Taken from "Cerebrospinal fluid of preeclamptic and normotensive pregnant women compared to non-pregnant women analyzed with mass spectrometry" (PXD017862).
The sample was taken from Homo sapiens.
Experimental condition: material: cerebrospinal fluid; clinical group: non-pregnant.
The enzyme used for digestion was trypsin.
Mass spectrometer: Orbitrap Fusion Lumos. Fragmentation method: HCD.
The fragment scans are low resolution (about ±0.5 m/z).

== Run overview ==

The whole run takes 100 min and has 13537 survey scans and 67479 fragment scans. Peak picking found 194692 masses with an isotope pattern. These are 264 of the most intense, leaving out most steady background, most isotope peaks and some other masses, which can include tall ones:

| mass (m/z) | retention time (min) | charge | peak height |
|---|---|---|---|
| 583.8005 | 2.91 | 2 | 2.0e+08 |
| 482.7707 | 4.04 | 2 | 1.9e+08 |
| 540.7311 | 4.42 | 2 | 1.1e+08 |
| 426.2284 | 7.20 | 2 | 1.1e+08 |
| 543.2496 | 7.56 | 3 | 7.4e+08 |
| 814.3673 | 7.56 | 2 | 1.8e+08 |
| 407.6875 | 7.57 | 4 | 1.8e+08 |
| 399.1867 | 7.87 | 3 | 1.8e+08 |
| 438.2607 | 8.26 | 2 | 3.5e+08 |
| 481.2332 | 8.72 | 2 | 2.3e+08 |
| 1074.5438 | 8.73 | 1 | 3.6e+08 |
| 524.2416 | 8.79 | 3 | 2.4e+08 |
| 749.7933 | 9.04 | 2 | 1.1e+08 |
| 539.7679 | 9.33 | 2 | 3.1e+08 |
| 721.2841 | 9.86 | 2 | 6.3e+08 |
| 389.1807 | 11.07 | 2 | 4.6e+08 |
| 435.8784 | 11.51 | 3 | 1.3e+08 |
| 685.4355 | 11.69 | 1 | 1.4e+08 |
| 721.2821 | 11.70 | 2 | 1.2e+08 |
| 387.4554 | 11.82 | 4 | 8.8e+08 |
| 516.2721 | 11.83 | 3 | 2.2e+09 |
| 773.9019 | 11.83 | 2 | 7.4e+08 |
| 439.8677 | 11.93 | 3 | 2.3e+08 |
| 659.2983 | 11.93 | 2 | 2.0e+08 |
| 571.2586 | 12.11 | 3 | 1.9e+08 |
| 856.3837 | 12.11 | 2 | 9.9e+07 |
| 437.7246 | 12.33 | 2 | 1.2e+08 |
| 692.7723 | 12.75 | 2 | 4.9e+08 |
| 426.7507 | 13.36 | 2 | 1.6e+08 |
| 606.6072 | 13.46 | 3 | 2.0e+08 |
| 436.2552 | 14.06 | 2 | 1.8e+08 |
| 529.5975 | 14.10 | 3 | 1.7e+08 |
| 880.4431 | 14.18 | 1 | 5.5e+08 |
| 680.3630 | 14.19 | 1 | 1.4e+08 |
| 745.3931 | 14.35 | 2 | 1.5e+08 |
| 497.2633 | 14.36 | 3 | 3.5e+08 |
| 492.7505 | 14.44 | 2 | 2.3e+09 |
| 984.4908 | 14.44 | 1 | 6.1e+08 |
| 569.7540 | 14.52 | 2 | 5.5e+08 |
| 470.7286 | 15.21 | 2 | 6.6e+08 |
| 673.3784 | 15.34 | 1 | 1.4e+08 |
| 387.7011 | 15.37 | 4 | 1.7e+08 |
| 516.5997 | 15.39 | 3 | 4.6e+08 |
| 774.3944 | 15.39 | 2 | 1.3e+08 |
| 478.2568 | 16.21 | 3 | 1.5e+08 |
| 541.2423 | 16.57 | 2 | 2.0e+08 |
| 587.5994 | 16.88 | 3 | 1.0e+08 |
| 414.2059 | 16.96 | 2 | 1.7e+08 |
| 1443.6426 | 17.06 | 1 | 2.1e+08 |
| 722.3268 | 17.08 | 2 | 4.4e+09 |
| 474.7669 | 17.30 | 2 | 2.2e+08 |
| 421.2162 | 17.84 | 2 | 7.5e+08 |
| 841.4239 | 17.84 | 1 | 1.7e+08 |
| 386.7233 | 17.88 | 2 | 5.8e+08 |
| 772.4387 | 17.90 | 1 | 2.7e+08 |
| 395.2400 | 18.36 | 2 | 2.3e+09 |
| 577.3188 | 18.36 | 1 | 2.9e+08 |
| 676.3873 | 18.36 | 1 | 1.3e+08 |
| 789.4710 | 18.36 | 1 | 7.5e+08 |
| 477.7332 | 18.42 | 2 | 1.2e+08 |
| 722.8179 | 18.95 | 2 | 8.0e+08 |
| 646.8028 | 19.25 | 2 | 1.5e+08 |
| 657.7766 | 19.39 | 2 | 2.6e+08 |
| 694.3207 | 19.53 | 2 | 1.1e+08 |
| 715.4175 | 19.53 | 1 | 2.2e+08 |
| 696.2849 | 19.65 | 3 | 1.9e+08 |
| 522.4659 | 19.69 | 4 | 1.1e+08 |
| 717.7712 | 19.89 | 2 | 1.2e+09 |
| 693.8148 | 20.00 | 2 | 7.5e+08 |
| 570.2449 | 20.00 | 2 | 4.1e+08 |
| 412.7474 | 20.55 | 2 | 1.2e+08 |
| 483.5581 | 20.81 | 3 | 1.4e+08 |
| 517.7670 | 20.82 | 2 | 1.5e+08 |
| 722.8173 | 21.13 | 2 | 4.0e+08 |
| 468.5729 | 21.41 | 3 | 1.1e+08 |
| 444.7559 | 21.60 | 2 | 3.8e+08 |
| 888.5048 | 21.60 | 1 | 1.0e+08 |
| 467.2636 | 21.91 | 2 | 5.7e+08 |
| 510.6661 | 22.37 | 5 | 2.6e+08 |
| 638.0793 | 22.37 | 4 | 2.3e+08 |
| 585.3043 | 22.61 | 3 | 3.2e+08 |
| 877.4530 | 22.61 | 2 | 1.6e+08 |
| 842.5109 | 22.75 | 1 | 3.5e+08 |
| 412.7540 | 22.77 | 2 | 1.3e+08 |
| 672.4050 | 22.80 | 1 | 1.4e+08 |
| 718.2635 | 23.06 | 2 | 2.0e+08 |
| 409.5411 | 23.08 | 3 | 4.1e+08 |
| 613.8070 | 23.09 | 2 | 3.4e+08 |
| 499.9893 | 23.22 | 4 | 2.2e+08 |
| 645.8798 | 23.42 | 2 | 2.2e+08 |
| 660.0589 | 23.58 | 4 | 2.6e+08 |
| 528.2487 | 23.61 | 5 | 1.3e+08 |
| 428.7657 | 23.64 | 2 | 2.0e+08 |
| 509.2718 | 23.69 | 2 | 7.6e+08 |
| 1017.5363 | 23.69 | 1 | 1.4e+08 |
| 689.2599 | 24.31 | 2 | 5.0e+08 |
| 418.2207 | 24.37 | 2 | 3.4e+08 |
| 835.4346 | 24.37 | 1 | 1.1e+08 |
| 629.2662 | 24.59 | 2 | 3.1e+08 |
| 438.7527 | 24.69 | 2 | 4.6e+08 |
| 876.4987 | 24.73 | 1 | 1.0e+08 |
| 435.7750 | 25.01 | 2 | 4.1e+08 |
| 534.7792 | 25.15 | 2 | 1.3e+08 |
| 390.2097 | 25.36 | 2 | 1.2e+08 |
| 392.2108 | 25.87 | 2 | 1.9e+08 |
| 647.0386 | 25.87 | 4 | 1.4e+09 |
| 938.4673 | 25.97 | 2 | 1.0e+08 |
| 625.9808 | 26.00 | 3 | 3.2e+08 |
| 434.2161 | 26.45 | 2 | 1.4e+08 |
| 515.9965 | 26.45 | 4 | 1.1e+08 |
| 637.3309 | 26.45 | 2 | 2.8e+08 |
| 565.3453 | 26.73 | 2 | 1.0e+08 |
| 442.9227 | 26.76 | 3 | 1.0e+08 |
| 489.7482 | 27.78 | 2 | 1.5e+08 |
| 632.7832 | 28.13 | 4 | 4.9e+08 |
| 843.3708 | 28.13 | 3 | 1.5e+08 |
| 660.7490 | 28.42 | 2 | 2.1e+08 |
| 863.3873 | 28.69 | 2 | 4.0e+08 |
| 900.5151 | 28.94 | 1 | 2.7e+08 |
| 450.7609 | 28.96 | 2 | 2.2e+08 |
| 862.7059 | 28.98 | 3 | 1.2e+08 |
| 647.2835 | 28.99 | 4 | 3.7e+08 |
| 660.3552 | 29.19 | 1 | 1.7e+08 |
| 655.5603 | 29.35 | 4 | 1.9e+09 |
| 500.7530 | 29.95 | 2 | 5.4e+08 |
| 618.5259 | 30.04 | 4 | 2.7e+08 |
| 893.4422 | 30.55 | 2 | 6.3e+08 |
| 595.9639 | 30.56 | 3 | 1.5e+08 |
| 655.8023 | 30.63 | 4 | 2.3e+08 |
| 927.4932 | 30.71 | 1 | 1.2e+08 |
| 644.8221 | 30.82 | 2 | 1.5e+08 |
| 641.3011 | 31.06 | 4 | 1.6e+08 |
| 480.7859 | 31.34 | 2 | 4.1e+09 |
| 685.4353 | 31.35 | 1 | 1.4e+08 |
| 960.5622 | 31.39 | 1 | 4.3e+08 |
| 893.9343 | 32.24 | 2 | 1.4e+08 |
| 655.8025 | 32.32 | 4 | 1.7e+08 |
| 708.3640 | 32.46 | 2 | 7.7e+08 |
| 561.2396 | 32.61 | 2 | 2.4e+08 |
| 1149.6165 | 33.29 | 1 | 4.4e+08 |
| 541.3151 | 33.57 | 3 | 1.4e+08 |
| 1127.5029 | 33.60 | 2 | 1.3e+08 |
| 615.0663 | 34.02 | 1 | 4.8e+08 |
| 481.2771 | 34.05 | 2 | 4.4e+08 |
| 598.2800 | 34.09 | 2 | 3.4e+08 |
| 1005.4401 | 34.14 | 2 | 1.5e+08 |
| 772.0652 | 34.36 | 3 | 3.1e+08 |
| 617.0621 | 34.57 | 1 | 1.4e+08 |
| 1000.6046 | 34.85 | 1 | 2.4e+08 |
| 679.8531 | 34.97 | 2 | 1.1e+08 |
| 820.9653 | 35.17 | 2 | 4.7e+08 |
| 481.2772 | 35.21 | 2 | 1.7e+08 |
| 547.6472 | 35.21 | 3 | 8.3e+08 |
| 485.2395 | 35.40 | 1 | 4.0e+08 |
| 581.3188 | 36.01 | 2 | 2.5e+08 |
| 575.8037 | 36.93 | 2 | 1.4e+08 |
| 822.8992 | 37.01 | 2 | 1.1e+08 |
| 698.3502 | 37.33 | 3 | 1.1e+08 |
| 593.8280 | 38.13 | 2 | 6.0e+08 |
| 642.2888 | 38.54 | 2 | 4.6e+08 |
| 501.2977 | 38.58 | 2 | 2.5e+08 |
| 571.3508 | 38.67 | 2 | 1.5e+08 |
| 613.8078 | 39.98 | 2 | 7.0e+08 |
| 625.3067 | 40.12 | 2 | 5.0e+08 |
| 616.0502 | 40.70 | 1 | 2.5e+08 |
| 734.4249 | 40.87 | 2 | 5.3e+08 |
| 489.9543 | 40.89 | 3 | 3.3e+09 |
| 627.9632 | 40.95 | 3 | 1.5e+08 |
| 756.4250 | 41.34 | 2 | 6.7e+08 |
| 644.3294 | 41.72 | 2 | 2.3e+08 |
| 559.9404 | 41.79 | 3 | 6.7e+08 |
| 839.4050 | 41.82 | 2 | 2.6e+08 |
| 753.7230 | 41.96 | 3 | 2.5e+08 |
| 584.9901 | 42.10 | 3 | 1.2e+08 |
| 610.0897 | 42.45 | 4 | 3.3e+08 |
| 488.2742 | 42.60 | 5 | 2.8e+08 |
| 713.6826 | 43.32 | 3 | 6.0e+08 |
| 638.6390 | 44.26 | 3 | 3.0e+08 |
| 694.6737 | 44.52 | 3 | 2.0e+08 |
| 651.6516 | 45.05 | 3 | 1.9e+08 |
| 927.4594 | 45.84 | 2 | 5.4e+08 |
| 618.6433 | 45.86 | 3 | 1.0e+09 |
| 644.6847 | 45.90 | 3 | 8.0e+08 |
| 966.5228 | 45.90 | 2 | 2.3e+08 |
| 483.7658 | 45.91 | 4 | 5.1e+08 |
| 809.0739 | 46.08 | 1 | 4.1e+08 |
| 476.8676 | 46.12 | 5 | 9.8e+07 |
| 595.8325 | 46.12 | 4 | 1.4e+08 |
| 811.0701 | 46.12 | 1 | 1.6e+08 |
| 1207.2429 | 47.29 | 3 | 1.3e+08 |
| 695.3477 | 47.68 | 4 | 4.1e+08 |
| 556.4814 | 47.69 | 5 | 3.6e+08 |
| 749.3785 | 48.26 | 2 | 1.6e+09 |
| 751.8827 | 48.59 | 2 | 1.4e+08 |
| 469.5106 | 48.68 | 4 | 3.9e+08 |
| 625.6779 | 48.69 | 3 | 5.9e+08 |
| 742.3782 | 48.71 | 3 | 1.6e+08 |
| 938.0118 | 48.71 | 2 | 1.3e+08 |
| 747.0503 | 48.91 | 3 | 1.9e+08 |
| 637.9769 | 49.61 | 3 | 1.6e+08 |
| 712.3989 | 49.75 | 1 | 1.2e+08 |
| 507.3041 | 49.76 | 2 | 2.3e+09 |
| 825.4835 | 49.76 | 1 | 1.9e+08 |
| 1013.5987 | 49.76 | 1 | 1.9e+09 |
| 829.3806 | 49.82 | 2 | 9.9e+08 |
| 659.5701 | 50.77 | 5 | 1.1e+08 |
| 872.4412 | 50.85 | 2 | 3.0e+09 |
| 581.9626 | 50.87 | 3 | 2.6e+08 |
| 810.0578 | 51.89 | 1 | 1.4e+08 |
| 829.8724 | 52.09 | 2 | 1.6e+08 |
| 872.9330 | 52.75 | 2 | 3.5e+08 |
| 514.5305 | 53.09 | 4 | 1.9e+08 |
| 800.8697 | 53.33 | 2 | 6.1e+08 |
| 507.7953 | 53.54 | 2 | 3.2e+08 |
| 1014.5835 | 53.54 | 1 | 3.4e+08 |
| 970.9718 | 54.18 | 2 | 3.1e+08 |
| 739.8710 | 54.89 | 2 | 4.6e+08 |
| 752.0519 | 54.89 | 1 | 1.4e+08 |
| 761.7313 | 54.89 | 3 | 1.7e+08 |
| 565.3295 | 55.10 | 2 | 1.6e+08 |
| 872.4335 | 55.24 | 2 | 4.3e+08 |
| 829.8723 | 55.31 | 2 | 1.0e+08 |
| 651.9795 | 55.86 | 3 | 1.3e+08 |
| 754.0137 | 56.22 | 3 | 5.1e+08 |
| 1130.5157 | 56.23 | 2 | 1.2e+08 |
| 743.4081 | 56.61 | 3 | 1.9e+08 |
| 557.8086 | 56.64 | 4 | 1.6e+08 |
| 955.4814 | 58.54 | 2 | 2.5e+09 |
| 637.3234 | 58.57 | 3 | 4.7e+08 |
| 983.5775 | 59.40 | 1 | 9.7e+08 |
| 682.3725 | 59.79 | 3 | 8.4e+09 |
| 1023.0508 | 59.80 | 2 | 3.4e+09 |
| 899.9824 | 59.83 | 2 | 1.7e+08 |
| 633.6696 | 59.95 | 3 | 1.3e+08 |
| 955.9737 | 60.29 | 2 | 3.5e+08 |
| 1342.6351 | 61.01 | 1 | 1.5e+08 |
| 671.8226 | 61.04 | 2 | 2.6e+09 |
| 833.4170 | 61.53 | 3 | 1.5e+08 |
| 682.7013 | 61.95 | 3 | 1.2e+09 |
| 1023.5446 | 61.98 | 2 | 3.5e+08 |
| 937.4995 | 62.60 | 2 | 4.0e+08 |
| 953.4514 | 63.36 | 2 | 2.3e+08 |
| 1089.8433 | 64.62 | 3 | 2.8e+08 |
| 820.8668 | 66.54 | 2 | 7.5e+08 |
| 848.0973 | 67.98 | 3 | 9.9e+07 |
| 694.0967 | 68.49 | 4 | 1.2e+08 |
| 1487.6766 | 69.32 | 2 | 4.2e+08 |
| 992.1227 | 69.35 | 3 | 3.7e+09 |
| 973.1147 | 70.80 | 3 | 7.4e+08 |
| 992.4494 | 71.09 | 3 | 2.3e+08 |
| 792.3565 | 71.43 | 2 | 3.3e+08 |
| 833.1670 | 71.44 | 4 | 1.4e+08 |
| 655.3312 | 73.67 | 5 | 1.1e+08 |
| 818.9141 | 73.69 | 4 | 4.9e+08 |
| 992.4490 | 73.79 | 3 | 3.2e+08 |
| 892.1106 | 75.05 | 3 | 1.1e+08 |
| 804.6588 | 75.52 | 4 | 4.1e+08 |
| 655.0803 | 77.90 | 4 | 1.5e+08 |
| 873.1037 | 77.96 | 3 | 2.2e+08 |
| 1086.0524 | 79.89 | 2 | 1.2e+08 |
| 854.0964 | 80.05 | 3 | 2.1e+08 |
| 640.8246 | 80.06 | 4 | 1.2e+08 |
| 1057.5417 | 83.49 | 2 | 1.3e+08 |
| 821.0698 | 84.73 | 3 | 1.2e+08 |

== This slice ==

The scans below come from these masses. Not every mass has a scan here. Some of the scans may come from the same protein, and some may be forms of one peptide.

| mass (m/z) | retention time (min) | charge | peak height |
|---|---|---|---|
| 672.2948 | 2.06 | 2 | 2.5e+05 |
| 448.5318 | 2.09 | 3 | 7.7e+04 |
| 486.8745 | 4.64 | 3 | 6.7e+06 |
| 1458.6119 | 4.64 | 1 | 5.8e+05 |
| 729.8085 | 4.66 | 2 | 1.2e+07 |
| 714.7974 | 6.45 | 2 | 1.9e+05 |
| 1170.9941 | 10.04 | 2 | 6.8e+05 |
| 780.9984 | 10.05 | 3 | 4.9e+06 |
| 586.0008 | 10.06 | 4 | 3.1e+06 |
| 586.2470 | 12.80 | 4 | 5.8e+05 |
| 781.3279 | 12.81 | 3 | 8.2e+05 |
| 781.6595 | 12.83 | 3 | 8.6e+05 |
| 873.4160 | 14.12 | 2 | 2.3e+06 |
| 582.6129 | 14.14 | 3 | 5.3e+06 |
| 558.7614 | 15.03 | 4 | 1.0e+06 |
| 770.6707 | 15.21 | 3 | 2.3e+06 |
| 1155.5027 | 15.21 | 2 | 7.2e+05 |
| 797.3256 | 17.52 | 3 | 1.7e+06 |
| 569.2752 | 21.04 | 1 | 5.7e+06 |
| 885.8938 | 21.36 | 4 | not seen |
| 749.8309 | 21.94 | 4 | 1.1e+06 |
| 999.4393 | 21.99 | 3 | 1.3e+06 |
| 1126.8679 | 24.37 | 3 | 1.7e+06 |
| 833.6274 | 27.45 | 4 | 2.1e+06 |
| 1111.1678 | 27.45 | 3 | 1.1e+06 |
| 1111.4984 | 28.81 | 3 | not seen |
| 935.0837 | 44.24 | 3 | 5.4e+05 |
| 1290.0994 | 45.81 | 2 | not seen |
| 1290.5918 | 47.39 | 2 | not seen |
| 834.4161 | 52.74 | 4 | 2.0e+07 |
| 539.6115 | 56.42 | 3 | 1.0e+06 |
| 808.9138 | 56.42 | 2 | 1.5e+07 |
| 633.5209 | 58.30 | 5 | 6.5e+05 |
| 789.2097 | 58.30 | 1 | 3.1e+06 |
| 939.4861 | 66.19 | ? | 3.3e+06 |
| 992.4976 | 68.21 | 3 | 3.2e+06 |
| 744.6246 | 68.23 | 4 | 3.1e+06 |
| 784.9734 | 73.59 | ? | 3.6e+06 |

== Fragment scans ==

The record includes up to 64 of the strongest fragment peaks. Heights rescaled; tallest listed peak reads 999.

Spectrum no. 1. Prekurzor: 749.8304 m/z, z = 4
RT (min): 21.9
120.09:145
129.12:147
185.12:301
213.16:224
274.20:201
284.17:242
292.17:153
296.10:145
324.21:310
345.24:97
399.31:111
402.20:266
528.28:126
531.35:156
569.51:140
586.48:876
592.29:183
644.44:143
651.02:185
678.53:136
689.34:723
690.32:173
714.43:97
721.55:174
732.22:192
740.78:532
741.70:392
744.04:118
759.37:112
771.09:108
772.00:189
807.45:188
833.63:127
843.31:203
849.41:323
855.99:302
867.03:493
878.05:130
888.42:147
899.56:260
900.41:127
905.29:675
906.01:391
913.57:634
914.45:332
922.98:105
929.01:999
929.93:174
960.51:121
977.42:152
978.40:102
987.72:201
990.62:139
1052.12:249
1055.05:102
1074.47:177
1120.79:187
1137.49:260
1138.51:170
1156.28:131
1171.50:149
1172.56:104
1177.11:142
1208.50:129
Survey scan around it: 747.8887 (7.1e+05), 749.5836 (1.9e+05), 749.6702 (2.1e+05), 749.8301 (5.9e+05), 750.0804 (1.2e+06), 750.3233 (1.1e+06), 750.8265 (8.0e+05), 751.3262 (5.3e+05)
Best candidate: DPADASEAHESSSRGEAGAPGEEDIQ(deam)GPTK
Assignment confidence: 98%
From: Secretogranin-1 (CHGB, P05060)
Fragment assignments:
345.24	y3
402.20	y4
531.35	y5
644.44	y6
759.37	y7
888.42	y8
1074.47	y10
1171.50	y11
586.48	y11 2+
987.72	y20 2+
1052.12	y21 2+
1120.79	y22 2+
1156.28	y23 2+
843.31	y25 3+
867.03	y26 3+
905.29	y27 3+
929.01	y28 3+
213.16	b2
284.17	b3
399.31	b4
849.41	b17 2+
878.05	b18 2+
913.57	b19 2+
990.62	b21 2+
1055.05	b22 2+
1177.11	b24 2+
129.12	y1-H2O
185.12	a2
1172.56	y11 13C

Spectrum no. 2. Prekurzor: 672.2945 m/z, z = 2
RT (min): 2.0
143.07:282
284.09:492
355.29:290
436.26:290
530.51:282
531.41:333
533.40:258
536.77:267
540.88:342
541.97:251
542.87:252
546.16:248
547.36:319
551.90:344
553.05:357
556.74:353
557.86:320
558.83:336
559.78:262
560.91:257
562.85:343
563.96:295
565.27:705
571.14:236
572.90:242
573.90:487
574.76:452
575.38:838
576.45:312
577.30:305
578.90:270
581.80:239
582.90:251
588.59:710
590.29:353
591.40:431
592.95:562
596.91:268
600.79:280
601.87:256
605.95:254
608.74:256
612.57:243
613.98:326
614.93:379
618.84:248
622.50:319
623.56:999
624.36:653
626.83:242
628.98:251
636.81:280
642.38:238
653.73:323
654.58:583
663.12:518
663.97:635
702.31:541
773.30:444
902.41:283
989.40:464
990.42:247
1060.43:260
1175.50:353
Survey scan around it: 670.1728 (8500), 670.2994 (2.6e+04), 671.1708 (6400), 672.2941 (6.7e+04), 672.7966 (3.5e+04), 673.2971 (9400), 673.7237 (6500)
Best candidate: PADASEAHESSSR
Assignment confidence: 99%
From: Secretogranin-1 (CHGB, P05060)
Fragment assignments:
436.26	y4
565.27	y5
702.31	y6
773.30	y7
902.41	y8
989.40	y9
1060.43	y10
1175.50	y11
284.09	b3
355.29	b4
571.14	b6
642.38	b7
663.12	parent-H2O 2+
990.42	y9 13C

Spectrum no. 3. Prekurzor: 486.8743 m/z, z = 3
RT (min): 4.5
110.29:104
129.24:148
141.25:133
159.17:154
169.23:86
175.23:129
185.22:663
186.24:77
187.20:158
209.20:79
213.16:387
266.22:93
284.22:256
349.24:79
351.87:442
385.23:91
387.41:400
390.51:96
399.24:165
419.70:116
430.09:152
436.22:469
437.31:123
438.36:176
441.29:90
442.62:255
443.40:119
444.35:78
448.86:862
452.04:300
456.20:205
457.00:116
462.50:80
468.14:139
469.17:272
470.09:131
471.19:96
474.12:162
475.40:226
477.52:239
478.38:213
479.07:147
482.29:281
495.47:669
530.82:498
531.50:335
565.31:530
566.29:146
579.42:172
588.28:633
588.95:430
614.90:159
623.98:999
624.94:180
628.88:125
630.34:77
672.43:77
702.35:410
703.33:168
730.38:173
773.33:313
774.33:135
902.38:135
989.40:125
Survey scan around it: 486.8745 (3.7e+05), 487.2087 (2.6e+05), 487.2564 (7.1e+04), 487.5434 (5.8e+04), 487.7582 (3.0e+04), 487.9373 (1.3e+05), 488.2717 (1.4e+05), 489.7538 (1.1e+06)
Against scan 2, the neutral mass is about 115.03 Da heavier. Recurring here: scan 2's y4, y5, y6, y7, y8 and y9. Shifted by that mass: that scan's b3 to 399.24 (b4 here).
Best candidate: DPADASEAHESSSR
Assignment confidence: 99%
From: Secretogranin-1 (CHGB, P05060)
Fragment assignments:
175.23	y1
349.24	y3
436.22	y4
565.31	y5
702.35	y6
351.87	y6 2+
773.33	y7
387.41	y7 2+
902.38	y8
452.04	y8 2+
989.40	y9
495.47	y9 2+
530.82	y10 2+
588.28	y11 2+
623.98	y12 2+
672.43	y13 2+
448.86	y13 3+
213.16	b2
284.22	b3
399.24	b4
579.42	y11-H2O 2+
614.90	y12-H2O 2+
266.22	b3-H2O
185.22	a2
437.31	y4 13C
566.29	y5 13C
703.33	y6 13C
774.33	y7 13C

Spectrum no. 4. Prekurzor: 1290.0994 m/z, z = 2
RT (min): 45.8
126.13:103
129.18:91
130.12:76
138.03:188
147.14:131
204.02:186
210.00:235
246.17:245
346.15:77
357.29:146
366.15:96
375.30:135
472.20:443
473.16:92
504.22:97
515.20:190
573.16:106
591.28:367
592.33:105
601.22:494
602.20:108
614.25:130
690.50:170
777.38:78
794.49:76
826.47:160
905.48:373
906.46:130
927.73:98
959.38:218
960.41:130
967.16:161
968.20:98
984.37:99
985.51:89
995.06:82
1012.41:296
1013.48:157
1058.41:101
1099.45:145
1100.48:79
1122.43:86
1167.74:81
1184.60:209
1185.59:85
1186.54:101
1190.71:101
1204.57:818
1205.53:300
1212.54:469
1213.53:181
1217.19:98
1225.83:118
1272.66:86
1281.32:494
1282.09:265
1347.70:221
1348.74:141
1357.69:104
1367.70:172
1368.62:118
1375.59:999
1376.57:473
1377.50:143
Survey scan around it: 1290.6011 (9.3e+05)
Best candidate: ERADEPQWSLYPSDSQVSEEVK
Assignment confidence: 99%
From: Secretogranin-1 (CHGB, P05060)
Fragment assignments:
147.14	y1
246.17	y2
375.30	y3
504.22	y4
591.28	y5
690.50	y6
905.48	y8
1204.57	y11
1367.70	y12
1225.83	y21 2+
472.20	b4
601.22	b5
826.47	b7
1012.41	b8
1099.45	b9
1212.54	b10
1375.59	b11
995.06	b17 2+
1167.74	b20 2+
129.18	y1-H2O
1186.54	y11-H2O
1357.69	b11-H2O
984.37	a8
1184.60	a10
357.29	b3 or y3-H2O
1281.32	parent-H2O 2+
473.16	b4 13C
592.33	y5 13C
602.20	b5 13C
906.46	y8 13C
1013.48	b8 13C
1100.48	b9 13C
1205.53	y11 13C
1213.53	b10 13C
1368.62	y12 13C
1376.57	b11 13C

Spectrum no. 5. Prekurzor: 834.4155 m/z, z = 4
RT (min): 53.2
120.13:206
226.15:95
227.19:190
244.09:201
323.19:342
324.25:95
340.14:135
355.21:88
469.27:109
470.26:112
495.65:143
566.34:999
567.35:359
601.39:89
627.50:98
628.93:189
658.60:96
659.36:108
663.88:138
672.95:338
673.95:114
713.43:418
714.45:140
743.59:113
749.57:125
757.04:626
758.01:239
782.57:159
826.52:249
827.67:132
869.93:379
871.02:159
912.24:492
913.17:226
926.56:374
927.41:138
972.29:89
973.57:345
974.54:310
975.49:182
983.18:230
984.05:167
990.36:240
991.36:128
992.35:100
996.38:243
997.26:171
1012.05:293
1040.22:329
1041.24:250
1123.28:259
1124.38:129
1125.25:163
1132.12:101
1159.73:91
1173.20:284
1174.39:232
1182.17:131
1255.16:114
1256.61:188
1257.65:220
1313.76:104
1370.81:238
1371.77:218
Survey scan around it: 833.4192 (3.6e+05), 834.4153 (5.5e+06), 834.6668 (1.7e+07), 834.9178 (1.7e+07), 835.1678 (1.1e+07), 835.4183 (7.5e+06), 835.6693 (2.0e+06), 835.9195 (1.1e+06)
Best candidate: SC(cam)DKTHTC(cam)PPC(cam)PAPELLGGPSVFLFPPKPK
Assignment confidence: 99%
From: Immunoglobulin gamma-1 heavy chain (P0DOX5) (or a close relative)
Fragment assignments:
244.09	y2
469.27	y4
566.34	y5
713.43	y6
826.52	y7
973.57	y8
1159.73	y10
1256.61	y11
628.93	y11 2+
1313.76	y12
1370.81	y13
912.24	y17 2+
996.38	y19 2+
990.36	b8
495.65	b8 2+
672.95	b11 2+
757.04	b13 2+
869.93	b15 2+
926.56	b16 2+
983.18	b17 2+
1040.22	b19 2+
1132.12	b21 2+
1255.16	b23 2+
226.15	y2-H2O
355.21	y3-NH3
972.29	b8-H2O
1173.20	y22 2+ or b22-NH3 2+
120.13	imm F
567.35	y5 13C
714.45	y6 13C
827.67	y7 13C
991.36	b8 13C
1371.77	y13 13C

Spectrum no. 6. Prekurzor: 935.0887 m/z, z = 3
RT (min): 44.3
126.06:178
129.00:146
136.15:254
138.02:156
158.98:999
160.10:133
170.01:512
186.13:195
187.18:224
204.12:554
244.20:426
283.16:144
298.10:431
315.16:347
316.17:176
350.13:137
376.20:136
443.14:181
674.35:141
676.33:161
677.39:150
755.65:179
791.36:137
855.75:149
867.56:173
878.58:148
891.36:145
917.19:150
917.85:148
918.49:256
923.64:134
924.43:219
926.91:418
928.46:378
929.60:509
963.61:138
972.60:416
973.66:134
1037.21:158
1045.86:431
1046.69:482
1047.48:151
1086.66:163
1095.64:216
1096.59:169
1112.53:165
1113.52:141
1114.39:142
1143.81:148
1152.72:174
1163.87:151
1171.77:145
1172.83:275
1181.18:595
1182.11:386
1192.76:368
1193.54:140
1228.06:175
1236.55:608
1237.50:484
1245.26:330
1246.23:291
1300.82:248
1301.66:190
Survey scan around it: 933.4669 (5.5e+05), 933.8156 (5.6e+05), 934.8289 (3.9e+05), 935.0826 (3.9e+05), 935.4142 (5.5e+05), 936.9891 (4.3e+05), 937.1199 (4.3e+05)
Best candidate: WQQGNVFSC(cam)SVMHEALHN(deam)HYTQK picked at isotope +1
Assignment confidence: 70%
From: Immunoglobulin gamma-1 heavy chain (P0DOX5) (or a close relative), if the peptide is right
Fragment assignments:
376.20	y3
676.33	y5
791.36	y6
928.46	y7
1112.53	y9
1045.86	y17 2+
315.16	b2
443.14	b3
129.00	y1-H2O
298.10	b2-NH3
755.65	y12 2+ or b19 3+
136.15	imm Y
158.98	imm W
1113.52	y9 13C

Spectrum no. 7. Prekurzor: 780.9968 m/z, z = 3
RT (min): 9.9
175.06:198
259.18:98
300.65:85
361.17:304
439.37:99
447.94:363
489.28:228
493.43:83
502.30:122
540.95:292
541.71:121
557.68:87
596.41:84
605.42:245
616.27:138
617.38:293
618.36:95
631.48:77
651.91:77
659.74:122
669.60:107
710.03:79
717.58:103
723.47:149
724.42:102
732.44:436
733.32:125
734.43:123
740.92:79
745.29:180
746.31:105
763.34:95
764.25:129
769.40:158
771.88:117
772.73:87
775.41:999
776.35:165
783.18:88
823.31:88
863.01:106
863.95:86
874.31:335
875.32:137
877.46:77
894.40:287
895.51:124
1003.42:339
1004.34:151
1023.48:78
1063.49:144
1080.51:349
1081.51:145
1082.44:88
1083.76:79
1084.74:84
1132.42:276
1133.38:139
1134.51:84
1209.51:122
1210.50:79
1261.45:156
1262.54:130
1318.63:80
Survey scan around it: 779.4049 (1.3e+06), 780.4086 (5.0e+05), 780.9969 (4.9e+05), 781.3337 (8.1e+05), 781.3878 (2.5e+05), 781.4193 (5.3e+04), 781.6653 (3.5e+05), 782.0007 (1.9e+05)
Best candidate: SQREDEEEEEGENYQKGER
Assignment confidence: 99%
From: Secretogranin-1 (CHGB, P05060)
Fragment assignments:
175.06	y1
361.17	y3
489.28	y4
617.38	y5
894.40	y7
447.94	y7 2+
1023.48	y8
1080.51	y9
540.95	y9 2+
1209.51	y10
605.42	y10 2+
616.27	b5
745.29	b6
874.31	b7
1003.42	b8
502.30	b8 2+
1132.42	b9
1261.45	b10
631.48	b10 2+
1318.63	b11
659.74	b11 2+
863.01	b14 2+
1083.76	b18 2+
763.34	y6-NH3
877.46	y7-NH3
596.41	y10-H2O 2+
557.68	b9-H2O 2+
1063.49	y17 2+ or y9-NH3
618.36	y5 13C
746.31	b6 13C
875.32	b7 13C
895.51	y7 13C
1004.34	b8 13C
1081.51	y9 13C
1133.38	b9 13C
1210.50	y10 13C
1262.54	b10 13C

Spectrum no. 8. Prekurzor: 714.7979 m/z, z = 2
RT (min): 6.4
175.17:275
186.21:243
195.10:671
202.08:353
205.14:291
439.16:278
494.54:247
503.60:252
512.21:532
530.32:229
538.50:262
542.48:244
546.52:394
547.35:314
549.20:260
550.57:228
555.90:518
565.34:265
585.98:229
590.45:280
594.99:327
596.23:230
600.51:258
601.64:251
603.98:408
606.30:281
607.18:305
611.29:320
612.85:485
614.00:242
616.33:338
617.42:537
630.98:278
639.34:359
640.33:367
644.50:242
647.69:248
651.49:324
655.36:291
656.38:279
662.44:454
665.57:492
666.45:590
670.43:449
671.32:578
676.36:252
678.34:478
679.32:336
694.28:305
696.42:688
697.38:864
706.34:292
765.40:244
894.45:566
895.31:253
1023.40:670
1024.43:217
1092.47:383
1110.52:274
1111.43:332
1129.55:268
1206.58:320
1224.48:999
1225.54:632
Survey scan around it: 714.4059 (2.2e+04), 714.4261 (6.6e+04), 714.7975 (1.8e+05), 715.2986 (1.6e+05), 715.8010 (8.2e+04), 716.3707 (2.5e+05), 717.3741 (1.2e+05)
Best candidate: GHPQEESEESNVS
Assignment confidence: 99%
From: Secretogranin-1 (CHGB, P05060)
Fragment assignments:
205.14	y2
195.10	b2
549.20	b5
678.34	b6
765.40	b7
894.45	b8
1023.40	b9
512.21	b9 2+
1110.52	b10
555.90	b10 2+
1224.48	b11
612.85	b11 2+
662.44	b12 2+
1092.47	b10-H2O
895.31	b8 13C
1024.43	b9 13C
1225.54	b11 13C

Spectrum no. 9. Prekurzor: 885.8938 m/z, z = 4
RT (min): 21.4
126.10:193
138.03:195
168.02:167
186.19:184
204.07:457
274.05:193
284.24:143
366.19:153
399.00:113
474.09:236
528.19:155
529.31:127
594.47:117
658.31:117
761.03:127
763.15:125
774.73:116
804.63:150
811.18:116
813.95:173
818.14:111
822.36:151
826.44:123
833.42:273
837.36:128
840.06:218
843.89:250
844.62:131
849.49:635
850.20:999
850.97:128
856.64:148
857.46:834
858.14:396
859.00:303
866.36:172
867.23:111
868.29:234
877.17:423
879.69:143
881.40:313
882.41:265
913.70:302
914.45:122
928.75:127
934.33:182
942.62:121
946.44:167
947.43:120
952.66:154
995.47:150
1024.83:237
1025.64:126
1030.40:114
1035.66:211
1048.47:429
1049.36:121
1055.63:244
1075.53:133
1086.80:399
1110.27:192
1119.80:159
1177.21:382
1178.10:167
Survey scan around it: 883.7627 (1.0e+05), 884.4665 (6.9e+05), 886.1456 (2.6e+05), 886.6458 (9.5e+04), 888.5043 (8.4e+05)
Best candidate: DPADASEAHESSSRGEAGAPGEEDIQ(deam)GPTKADTEK
Assignment confidence: 30%
From: Secretogranin-1 (CHGB, P05060), if the peptide is right
Fragment assignments:
946.44	y9
1075.53	y10
811.18	y24 3+
1048.47	y31 3+
1086.80	y32 3+
284.24	b3
399.00	b4
813.95	b16 2+
849.49	b17 2+
913.70	b19 2+
1119.80	b23 2+
1177.21	b24 2+
658.31	a7
995.47	a10 or y29 3+
881.40	parent-H2O 4+
947.43	y9 13C

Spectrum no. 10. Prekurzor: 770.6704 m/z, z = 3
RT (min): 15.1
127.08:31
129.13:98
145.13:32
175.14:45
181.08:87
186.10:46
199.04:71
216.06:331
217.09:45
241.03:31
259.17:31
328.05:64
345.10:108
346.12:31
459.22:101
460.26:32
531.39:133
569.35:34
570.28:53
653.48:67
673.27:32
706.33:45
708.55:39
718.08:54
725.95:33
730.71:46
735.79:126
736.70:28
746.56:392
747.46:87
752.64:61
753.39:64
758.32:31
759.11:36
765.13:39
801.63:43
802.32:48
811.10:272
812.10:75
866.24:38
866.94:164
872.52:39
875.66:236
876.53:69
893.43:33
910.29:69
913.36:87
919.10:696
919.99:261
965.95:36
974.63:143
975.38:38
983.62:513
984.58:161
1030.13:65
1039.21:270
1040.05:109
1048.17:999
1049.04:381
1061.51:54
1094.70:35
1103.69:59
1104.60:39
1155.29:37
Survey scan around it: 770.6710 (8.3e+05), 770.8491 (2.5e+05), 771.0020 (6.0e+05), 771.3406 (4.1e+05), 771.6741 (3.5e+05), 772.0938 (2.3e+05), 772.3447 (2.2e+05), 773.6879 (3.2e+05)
Best candidate: SQEESEEGEEDATSEVDKRR
Assignment confidence: 99%
From: Secretogranin-1 (CHGB, P05060)
Fragment assignments:
175.14	y1
459.22	y3
1061.51	y9
531.39	y9 2+
653.48	y11 2+
718.08	y12 2+
746.56	y13 2+
811.10	y14 2+
875.66	y15 2+
919.10	y16 2+
983.62	y17 2+
1048.17	y18 2+
216.06	b2
345.10	b3
872.52	y7-NH3
974.63	y17-H2O 2+
1039.21	y18-H2O 2+
735.79	y19-H2O 3+
199.04	b2-NH3
328.05	b3-NH3
460.26	y3 13C

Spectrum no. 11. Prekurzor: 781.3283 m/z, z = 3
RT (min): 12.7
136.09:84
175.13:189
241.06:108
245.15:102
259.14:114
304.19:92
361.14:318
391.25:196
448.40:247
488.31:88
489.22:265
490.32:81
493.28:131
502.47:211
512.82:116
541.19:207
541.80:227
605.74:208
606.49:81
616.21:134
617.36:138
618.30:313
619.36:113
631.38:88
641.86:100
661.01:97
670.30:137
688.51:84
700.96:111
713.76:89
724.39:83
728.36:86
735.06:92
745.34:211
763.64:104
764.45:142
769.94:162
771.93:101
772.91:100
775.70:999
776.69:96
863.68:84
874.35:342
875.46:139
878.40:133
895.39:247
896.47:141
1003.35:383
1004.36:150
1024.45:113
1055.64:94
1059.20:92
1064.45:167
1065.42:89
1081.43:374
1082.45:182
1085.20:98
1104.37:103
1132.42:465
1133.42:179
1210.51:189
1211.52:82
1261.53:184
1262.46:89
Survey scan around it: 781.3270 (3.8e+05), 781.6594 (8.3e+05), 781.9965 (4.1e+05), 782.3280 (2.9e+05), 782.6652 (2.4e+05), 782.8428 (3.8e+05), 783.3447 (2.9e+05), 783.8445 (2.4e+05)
Relative to scan 7, this peptide measures about 0.99 Da heavier. The peaks in common include scan 7's b10, b10 2+, y1, y3, y4, y7 2+, y9 2+ and y10 2+.
Best candidate: SQREDEEEEEGENYQ(deam)KGER
Assignment confidence: 95%
From: Secretogranin-1 (CHGB, P05060)
Fragment assignments:
175.13	y1
304.19	y2
361.14	y3
489.22	y4
245.15	y4 2+
618.30	y5
391.25	y6 2+
895.39	y7
448.40	y7 2+
1024.45	y8
512.82	y8 2+
1081.43	y9
541.19	y9 2+
1210.51	y10
605.74	y10 2+
670.30	y11 2+
735.06	y12 2+
863.68	y14 2+
616.21	b5
745.34	b6
874.35	b7
1003.35	b8
502.47	b8 2+
1132.42	b9
1261.53	b10
631.38	b10 2+
724.39	b12 2+
878.40	y7-NH3
775.70	parent-H2O 3+
136.09	imm Y
490.32	y4 13C
619.36	y5 13C
875.46	b7 13C
896.47	y7 13C
1004.36	b8 13C
1082.45	y9 13C
1133.42	b9 13C
1211.52	y10 13C
1262.46	b10 13C

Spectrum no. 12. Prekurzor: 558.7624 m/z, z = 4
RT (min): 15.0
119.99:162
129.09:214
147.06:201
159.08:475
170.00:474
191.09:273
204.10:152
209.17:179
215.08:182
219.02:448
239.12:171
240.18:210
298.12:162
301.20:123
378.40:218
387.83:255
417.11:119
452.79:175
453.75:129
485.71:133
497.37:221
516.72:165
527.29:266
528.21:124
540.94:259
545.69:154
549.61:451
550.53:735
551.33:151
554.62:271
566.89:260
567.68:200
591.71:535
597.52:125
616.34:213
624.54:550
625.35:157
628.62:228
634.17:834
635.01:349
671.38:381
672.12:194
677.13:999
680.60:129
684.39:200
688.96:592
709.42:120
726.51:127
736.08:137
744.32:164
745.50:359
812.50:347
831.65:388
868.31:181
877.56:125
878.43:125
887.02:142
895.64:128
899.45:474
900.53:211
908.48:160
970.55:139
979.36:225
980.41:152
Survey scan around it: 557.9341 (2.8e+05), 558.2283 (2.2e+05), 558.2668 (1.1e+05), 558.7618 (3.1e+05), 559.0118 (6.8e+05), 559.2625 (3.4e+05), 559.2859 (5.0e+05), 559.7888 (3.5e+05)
Best candidate: WQQQGDLQDTKEN(deam)REEAR
Assignment confidence: 60%
Other possibilities: WQQQGDLQ(deam)DTKENREEAR [25%]
Positional isomers that this scan does not fully resolve.
From: Secretogranin-1 (CHGB, P05060)
Fragment assignments (best match):
452.79	y7 2+
624.54	y10 2+
417.11	y10 3+
688.96	y11 2+
745.50	y12 2+
831.65	y14 2+
895.64	y15 2+
597.52	y15 3+
550.53	b9 2+
298.12	b2-NH3
159.08	imm W

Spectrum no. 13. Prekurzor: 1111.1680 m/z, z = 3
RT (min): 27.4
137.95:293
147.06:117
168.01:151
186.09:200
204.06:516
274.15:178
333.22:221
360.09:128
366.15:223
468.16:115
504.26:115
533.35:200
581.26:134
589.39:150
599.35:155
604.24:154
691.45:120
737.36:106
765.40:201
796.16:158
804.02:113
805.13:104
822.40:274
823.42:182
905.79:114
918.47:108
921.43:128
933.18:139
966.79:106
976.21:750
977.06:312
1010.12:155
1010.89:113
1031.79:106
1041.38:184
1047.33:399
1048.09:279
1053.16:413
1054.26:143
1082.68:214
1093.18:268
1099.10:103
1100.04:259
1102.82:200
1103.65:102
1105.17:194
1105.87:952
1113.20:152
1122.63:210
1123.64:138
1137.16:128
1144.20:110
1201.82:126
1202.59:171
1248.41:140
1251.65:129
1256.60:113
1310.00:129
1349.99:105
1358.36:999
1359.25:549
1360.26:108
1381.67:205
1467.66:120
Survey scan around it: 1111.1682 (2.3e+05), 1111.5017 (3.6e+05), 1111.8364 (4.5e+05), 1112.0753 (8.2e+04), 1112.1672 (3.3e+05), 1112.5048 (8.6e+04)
Best candidate: SSQGGSLPSEEKGHPQEESEESNVSMASLGEK
Assignment confidence: 98%
From: Secretogranin-1 (CHGB, P05060)
Fragment assignments:
333.22	y3
533.35	y5
604.24	y6
822.40	y8
921.43	y9
1122.63	y11
1251.65	y12
1467.66	y14
976.21	y18 2+
1137.16	y21 2+
1201.82	y22 2+
1310.00	y24 2+
1358.36	y25 2+
905.79	y25 3+
1053.16	y30 3+
360.09	b4
504.26	b6
1381.67	b14
804.02	b16 2+
933.18	b18 2+
918.47	y17-H2O 2+
599.35	b7-H2O
147.06	y1 or a2
823.42	y8 13C
1123.64	y11 13C

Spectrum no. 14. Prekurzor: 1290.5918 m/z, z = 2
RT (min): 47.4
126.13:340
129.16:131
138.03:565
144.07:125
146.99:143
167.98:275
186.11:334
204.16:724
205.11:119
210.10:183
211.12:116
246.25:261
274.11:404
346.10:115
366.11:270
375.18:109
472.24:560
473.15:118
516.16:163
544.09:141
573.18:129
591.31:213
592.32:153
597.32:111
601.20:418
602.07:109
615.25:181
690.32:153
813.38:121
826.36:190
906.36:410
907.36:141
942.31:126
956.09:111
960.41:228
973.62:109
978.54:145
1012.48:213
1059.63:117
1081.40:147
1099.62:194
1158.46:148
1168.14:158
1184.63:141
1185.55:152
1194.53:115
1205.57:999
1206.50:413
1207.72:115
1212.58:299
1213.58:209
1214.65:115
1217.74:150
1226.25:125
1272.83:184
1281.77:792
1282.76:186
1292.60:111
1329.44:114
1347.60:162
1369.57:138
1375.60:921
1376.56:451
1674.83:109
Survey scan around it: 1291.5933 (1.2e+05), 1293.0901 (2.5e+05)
Against scan 4, this peptide measures about 0.98 Da heavier. Recurring here: that scan's b11, b20 2+, y1, y2, y3, y5, y6 and y21 2+.
Best candidate: ERADEPQWSLYPSDSQ(deam)VSEEVK
Assignment confidence: 98%
From: Secretogranin-1 (CHGB, P05060)
Fragment assignments:
146.99	y1
246.25	y2
375.18	y3
591.31	y5
690.32	y6
906.36	y8
1205.57	y11
1226.25	y21 2+
472.24	b4
601.20	b5
826.36	b7
1012.48	b8
1099.62	b9
1212.58	b10
1375.60	b11
1674.83	b14
1168.14	b20 2+
129.16	y1-H2O
1081.40	b9-H2O
1194.53	b10-H2O
573.18	a5
1184.63	a10
1347.60	a11
1281.77	parent-H2O 2+
473.15	b4 13C
602.07	b5 13C
907.36	y8 13C
1206.50	y11 13C
1213.58	b10 13C
1376.56	b11 13C

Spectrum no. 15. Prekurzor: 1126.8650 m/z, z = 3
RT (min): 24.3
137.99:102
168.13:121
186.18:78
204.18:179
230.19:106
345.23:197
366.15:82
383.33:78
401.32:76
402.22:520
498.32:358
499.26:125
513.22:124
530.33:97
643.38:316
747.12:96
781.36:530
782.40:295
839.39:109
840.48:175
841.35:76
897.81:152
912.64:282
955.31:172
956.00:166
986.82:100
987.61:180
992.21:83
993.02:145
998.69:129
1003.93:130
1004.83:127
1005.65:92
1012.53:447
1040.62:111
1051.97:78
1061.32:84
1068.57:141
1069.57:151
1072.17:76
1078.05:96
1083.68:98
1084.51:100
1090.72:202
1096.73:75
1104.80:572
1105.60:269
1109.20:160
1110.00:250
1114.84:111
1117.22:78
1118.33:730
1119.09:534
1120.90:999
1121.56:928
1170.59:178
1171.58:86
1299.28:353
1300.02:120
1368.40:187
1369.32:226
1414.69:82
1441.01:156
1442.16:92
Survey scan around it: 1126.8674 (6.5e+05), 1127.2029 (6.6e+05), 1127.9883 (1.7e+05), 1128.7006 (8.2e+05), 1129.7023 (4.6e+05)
Best candidate: LLRDPADASEAHESSSRGEAGAPGEEDIQGPTK picked at isotope +1
Assignment confidence: 65%
Other possibilities: LLRDPADASEAHESSSR(cit)GEAGAPGEEDIQGPTK [5%]
A deamidated peptide is hard to tell from a heavier isotope of the unmodified one.
From: Secretogranin-1 (CHGB, P05060), if the peptide is right
Fragment assignments (best match):
345.23	y3
402.22	y4
530.33	y5
643.38	y6
1170.59	y11
1051.97	y21 2+
1299.28	y26 2+
1441.01	y29 2+
383.33	b3
498.32	b4
781.36	b7
1068.57	b10
1040.62	b20 2+
1104.80	b22 2+
1368.40	b27 2+
1078.05	b32 3+
230.19	y2-H2O
513.22	y5-NH3
1121.56	b11-H2O
747.12	b14 2+ or y22 3+
986.82	y20 2+ or b29-H2O 3+
1120.90	parent-H2O 3+
499.26	b4 13C
782.40	b7 13C
1171.58	y11 13C

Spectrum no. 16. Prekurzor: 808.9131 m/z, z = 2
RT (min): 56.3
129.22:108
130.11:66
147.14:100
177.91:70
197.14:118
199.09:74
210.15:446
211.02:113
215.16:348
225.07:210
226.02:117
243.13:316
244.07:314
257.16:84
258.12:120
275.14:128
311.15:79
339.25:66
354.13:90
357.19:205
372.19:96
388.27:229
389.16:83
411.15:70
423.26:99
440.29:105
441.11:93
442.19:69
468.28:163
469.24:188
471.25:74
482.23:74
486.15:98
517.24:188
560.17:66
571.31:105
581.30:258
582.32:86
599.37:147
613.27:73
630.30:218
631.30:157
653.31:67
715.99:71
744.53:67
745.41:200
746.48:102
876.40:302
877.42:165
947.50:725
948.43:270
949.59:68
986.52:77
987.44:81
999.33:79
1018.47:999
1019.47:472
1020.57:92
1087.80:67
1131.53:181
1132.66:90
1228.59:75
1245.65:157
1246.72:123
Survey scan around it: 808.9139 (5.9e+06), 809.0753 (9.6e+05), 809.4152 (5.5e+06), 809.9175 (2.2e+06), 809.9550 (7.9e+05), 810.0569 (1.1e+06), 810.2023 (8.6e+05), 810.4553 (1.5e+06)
Best candidate: ELENLAAMDLELQK
Assignment confidence: 99%
From: Secretogranin-1 (CHGB, P05060)
Fragment assignments:
147.14	y1
275.14	y2
388.27	y3
517.24	y4
630.30	y5
745.41	y6
876.40	y7
947.50	y8
1018.47	y9
1131.53	y10
1245.65	y11
744.53	y13 2+
243.13	b2
372.19	b3
486.15	b4
599.37	b5
987.44	b9
257.16	y2-H2O
258.12	y2-NH3
613.27	y5-NH3
1228.59	y11-NH3
225.07	b2-H2O
354.13	b3-H2O
468.28	b4-H2O
469.24	b4-NH3
581.30	b5-H2O
653.31	b6-NH3
215.16	a2
571.31	a5
389.16	y3 13C
746.48	y6 13C
877.42	y7 13C
948.43	y8 13C
1019.47	y9 13C
1132.66	y10 13C
1246.72	y11 13C

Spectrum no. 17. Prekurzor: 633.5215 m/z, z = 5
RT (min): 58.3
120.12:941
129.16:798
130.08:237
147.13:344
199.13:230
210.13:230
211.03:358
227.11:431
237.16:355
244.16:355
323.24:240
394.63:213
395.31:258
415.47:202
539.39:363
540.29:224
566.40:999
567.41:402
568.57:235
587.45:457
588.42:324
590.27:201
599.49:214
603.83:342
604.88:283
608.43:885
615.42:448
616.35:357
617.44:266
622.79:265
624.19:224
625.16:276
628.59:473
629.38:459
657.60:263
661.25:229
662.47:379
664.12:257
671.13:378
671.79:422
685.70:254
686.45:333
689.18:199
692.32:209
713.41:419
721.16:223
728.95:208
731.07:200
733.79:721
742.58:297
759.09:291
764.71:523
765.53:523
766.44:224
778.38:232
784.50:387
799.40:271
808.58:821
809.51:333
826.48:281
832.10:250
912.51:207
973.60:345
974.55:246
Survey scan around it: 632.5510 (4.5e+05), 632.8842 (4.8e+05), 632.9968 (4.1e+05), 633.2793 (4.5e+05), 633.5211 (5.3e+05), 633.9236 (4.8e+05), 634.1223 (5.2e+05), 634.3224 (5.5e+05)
Compared with scan 5, this peptide measures about 171.06 Da lighter. Recurring here: that scan's y2, y5, y6, y7, y8 and y17 2+. Shifted by that mass, divided by the ion's charge: scan 5's b11 2+ to 587.45, b15 2+ to 784.50.
Best candidate: SCDKTHTCPPCPAPELLGGPSVFLFPPKPK
Assignment confidence: 99%
From: Immunoglobulin gamma-1 heavy chain (P0DOX5) (or a close relative)
Fragment assignments:
147.13	y1
244.16	y2
566.40	y5
713.41	y6
826.48	y7
973.60	y8
657.60	y12 2+
742.58	y14 2+
799.40	y15 2+
912.51	y17 2+
608.43	y17 3+
587.45	b11 2+
784.50	b15 2+
731.07	b22 3+ or y21 3+
120.12	imm F
567.41	y5 13C
974.55	y8 13C

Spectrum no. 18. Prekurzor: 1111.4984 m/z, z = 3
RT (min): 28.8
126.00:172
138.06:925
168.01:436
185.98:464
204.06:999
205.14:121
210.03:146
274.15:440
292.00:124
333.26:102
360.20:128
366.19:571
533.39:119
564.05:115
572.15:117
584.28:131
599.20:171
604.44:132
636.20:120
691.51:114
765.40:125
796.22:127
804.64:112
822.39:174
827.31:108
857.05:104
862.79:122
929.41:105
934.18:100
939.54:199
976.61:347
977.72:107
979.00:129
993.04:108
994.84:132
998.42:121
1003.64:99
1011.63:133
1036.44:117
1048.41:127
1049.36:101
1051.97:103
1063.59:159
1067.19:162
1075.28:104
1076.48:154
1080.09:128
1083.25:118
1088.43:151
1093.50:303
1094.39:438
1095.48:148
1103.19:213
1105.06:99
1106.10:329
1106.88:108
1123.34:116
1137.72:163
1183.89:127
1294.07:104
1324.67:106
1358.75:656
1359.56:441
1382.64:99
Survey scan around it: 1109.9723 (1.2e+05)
Best candidate: SSQGGSLPSEEKGHPQEESEESN(deam)VSMASLGEK
Assignment confidence: 50%
Other possibilities: SSQGGSLPSEEKGHPQ(deam)EESEESNVSMASLGEK [30%]
Positional isomers that this scan does not fully resolve.
From: Secretogranin-1 (CHGB, P05060), if the peptide is right
Fragment assignments (best match):
333.26	y3
533.39	y5
604.44	y6
822.39	y8
1036.44	y10
1123.34	y11
1137.72	y21 2+
1358.75	y25 2+
360.20	b4
934.18	b27 3+
599.20	b7-H2O
691.51	b14 2+ or y13 2+
976.61	y18 2+ or b19 2+

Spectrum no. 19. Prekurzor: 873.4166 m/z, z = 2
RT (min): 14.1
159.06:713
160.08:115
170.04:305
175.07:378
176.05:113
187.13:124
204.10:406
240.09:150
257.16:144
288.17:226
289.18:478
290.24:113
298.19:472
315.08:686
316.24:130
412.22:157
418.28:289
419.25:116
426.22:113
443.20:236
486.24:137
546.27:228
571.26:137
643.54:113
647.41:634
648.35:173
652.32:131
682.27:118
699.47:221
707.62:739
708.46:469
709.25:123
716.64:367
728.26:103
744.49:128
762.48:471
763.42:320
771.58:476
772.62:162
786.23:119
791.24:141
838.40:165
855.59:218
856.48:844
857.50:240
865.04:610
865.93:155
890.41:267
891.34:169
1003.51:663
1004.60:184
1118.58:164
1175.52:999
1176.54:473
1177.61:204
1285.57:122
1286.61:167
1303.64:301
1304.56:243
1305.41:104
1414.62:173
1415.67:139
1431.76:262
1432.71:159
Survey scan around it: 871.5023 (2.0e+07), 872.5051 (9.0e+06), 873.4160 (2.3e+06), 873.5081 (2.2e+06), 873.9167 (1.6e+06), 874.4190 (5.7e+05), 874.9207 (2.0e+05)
Best candidate: WQQQGDLQDTKENR
Assignment confidence: 99%
From: Secretogranin-1 (CHGB, P05060)
Fragment assignments:
175.07	y1
289.18	y2
418.28	y3
546.27	y4
647.41	y5
762.48	y6
890.41	y7
1003.51	y8
1118.58	y9
1175.52	y10
1303.64	y11
652.32	y11 2+
1431.76	y12
716.64	y12 2+
315.08	b2
443.20	b3
571.26	b4
856.48	b7
1285.57	y11-H2O
1286.61	y11-NH3
1414.62	y12-NH3
298.19	b2-NH3
426.22	b3-NH3
838.40	b7-H2O
648.35	y5 13C
857.50	b7 13C
891.34	y7 13C
1004.60	y8 13C
1176.54	y10 13C
1304.56	y11 13C
1415.67	y12-NH3 13C
1432.71	y12 13C

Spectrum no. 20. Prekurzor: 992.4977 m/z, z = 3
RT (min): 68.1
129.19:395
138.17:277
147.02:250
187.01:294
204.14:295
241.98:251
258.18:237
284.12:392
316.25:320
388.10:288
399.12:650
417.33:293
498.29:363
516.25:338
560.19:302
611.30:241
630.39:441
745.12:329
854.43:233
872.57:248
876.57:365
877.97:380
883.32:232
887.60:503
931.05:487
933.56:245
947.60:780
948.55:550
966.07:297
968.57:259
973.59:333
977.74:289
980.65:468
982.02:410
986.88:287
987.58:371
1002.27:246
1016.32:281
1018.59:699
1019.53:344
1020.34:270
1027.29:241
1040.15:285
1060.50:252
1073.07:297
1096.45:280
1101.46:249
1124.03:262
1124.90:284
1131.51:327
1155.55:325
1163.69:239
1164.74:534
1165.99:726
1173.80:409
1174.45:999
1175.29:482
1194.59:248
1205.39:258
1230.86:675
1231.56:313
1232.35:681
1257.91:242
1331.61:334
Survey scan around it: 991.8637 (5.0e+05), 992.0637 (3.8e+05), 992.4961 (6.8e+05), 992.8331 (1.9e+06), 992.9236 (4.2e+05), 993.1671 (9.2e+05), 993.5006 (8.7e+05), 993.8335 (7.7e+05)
Against scan 16, the neutral mass is about 1358.66 Da heavier. The peaks in common include scan 16's y1, y5, y7, y8 and y9.
Best candidate: ADQ(deam)TVLTEDEKKELENLAAMDLELQK
Assignment confidence: 98%
From: Secretogranin-1 (CHGB, P05060)
Fragment assignments:
147.02	y1
138.17	y2 2+
630.39	y5
876.57	y7
947.60	y8
1018.59	y9
1124.03	y19 2+
1174.45	y20 2+
1230.86	y21 2+
887.60	y23 3+
187.01	b2
316.25	b3
417.33	b4
516.25	b5
1231.56	b11
745.12	b13 2+
1173.80	b21 2+
129.19	y1-H2O
258.18	y2-NH3
498.29	b5-H2O
611.30	b6-H2O
1164.74	b21-H2O 2+
986.88	parent-H2O 3+
948.55	y8 13C
1019.53	y9 13C

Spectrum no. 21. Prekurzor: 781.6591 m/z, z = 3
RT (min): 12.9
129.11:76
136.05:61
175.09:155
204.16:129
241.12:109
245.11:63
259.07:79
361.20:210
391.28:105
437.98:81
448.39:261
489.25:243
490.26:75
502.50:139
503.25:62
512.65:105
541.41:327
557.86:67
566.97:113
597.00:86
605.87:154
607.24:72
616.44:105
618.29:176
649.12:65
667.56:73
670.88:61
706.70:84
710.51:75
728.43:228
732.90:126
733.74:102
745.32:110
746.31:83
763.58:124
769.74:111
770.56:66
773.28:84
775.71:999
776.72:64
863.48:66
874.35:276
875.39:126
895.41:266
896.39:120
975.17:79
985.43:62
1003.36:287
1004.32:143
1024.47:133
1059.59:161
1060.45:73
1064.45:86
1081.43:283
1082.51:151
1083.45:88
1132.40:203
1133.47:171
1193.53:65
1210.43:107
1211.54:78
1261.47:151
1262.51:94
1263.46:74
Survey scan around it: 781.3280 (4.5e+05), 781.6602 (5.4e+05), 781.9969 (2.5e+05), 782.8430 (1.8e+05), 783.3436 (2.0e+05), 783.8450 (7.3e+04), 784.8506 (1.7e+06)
Best candidate: SQREDEEEEEGENYQ(deam)KGER picked at isotope +1
Assignment confidence: 90%
From: Secretogranin-1 (CHGB, P05060)
Fragment assignments:
175.09	y1
361.20	y3
489.25	y4
245.11	y4 2+
618.29	y5
391.28	y6 2+
895.41	y7
448.39	y7 2+
1024.47	y8
512.65	y8 2+
1081.43	y9
541.41	y9 2+
1210.43	y10
605.87	y10 2+
745.32	b6
874.35	b7
437.98	b7 2+
1003.36	b8
502.50	b8 2+
1132.40	b9
566.97	b9 2+
1261.47	b10
1193.53	y10-NH3
985.43	b8-H2O
557.86	b9-H2O 2+
775.71	parent-H2O 3+
136.05	imm Y
490.26	y4 13C
875.39	b7 13C
896.39	y7 13C
1004.32	b8 13C
1082.51	y9 13C
1133.47	b9 13C
1211.54	y10 13C
1262.51	b10 13C

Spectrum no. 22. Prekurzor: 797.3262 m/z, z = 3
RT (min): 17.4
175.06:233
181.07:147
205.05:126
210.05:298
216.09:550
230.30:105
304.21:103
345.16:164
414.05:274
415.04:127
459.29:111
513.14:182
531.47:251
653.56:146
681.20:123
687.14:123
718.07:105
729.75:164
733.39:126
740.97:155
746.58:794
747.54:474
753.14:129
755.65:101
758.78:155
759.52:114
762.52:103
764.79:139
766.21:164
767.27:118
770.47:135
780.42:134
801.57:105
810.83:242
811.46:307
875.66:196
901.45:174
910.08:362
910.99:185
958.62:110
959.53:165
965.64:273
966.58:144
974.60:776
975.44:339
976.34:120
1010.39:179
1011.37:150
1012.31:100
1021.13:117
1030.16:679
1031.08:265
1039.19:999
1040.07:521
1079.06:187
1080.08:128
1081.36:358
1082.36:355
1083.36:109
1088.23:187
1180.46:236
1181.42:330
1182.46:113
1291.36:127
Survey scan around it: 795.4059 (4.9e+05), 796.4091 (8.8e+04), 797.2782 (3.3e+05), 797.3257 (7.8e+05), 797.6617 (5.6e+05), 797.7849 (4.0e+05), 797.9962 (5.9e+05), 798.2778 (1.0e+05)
Compared with scan 10, the neutral mass is about 79.97 Da heavier. Recurring here: scan 10's b3, y1, y3, y9 2+, y11 2+, y12 2+, y13 2+ and y15 2+. Shifted by that mass, divided by the ion's charge: scan 10's y18 2+ to 1088.23.
Best candidate: SQEES(ph)EEGEEDATSEVDKRR
Assignment confidence: 98%
From: Secretogranin-1 (CHGB, P05060)
Fragment assignments:
175.06	y1
459.29	y3
230.30	y3 2+
531.47	y9 2+
653.56	y11 2+
718.07	y12 2+
746.58	y13 2+
875.66	y15 2+
1088.23	y18 2+
216.09	b2
345.16	b3
1030.16	b18 2+
910.08	y16-H3PO4 2+
974.60	y17-H3PO4 2+
1039.19	y18-H3PO4 2+
753.14	b6-NH3
764.79	parent-H3PO4 3+

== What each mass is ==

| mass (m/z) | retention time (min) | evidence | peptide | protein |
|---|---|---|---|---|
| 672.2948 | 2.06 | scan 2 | PADASEAHESSSR | CHGB |
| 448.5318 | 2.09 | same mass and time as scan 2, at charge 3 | PADASEAHESSSR | CHGB |
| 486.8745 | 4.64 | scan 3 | DPADASEAHESSSR | CHGB |
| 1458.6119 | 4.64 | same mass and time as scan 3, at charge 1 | DPADASEAHESSSR | CHGB |
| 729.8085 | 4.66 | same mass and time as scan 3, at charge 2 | DPADASEAHESSSR | CHGB |
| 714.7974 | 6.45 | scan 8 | GHPQEESEESNVS | CHGB |
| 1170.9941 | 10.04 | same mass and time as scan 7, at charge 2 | SQREDEEEEEGENYQKGER | CHGB |
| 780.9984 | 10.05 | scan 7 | SQREDEEEEEGENYQKGER | CHGB |
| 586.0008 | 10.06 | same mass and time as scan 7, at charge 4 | SQREDEEEEEGENYQKGER | CHGB |
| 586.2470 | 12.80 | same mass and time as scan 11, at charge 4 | SQREDEEEEEGENYQ(deam)KGER | CHGB |
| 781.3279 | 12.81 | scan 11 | SQREDEEEEEGENYQ(deam)KGER | CHGB |
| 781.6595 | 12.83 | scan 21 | SQREDEEEEEGENYQ(deam)KGER picked at isotope +1 | CHGB |
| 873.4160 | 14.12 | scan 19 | WQQQGDLQDTKENR | CHGB |
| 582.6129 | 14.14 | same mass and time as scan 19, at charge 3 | WQQQGDLQDTKENR | CHGB |
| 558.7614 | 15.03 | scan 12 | WQQQGDLQDTKEN(deam)REEAR (site uncertain) | CHGB |
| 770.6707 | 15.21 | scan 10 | SQEESEEGEEDATSEVDKRR | CHGB |
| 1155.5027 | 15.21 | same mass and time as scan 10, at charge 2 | SQEESEEGEEDATSEVDKRR | CHGB |
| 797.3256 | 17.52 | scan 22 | SQEES(ph)EEGEEDATSEVDKRR | CHGB |
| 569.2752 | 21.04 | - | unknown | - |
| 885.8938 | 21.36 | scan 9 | DPADASEAHESSSRGEAGAPGEEDIQ(deam)GPTKADTEK (only a guess) | CHGB, if the peptide is right |
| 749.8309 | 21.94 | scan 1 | DPADASEAHESSSRGEAGAPGEEDIQ(deam)GPTK | CHGB |
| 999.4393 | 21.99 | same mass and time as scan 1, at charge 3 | DPADASEAHESSSRGEAGAPGEEDIQ(deam)GPTK | CHGB |
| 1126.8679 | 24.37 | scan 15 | LLRDPADASEAHESSSRGEAGAPGEEDIQGPTK picked at isotope +1 (uncertain) | CHGB, if the peptide is right |
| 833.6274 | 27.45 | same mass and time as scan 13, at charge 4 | SSQGGSLPSEEKGHPQEESEESNVSMASLGEK | CHGB |
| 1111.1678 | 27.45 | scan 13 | SSQGGSLPSEEKGHPQEESEESNVSMASLGEK | CHGB |
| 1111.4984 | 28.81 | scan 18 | SSQGGSLPSEEKGHPQEESEESN(deam)VSMASLGEK (only a guess) | CHGB, if the peptide is right |
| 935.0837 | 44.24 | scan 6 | WQQGNVFSC(cam)SVMHEALHN(deam)HYTQK picked at isotope +1 (uncertain) | Immunoglobulin gamma-1 heavy chain (P0DOX5) (or a close relative), if the peptide is right |
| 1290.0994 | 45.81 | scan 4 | ERADEPQWSLYPSDSQVSEEVK | CHGB |
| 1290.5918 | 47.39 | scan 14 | ERADEPQWSLYPSDSQ(deam)VSEEVK | CHGB |
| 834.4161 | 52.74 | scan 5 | SC(cam)DKTHTC(cam)PPC(cam)PAPELLGGPSVFLFPPKPK | Immunoglobulin gamma-1 heavy chain (P0DOX5) (or a close relative) |
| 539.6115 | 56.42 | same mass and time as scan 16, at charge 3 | ELENLAAMDLELQK | CHGB |
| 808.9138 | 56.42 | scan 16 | ELENLAAMDLELQK | CHGB |
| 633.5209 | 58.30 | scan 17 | SCDKTHTCPPCPAPELLGGPSVFLFPPKPK | Immunoglobulin gamma-1 heavy chain (P0DOX5) (or a close relative) |
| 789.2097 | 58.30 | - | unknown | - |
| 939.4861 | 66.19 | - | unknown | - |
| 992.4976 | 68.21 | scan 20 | ADQ(deam)TVLTEDEKKELENLAAMDLELQK | CHGB |
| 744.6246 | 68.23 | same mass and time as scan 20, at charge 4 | ADQ(deam)TVLTEDEKKELENLAAMDLELQK | CHGB |
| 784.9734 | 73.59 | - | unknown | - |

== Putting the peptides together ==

- Scans 1, 2, 3, 4, 7, 8, 10, 11, 12, 13, 14, 16, 19, 20, 21 and 22: 12 peptides of Secretogranin-1 (CHGB, P05060). These scans cover residues 88-117, 132-153, 160-178, 259-278, 293-324, 483-500 and 643-668 of its 677 residues. Scans 9, 15 and 18 may belong here too.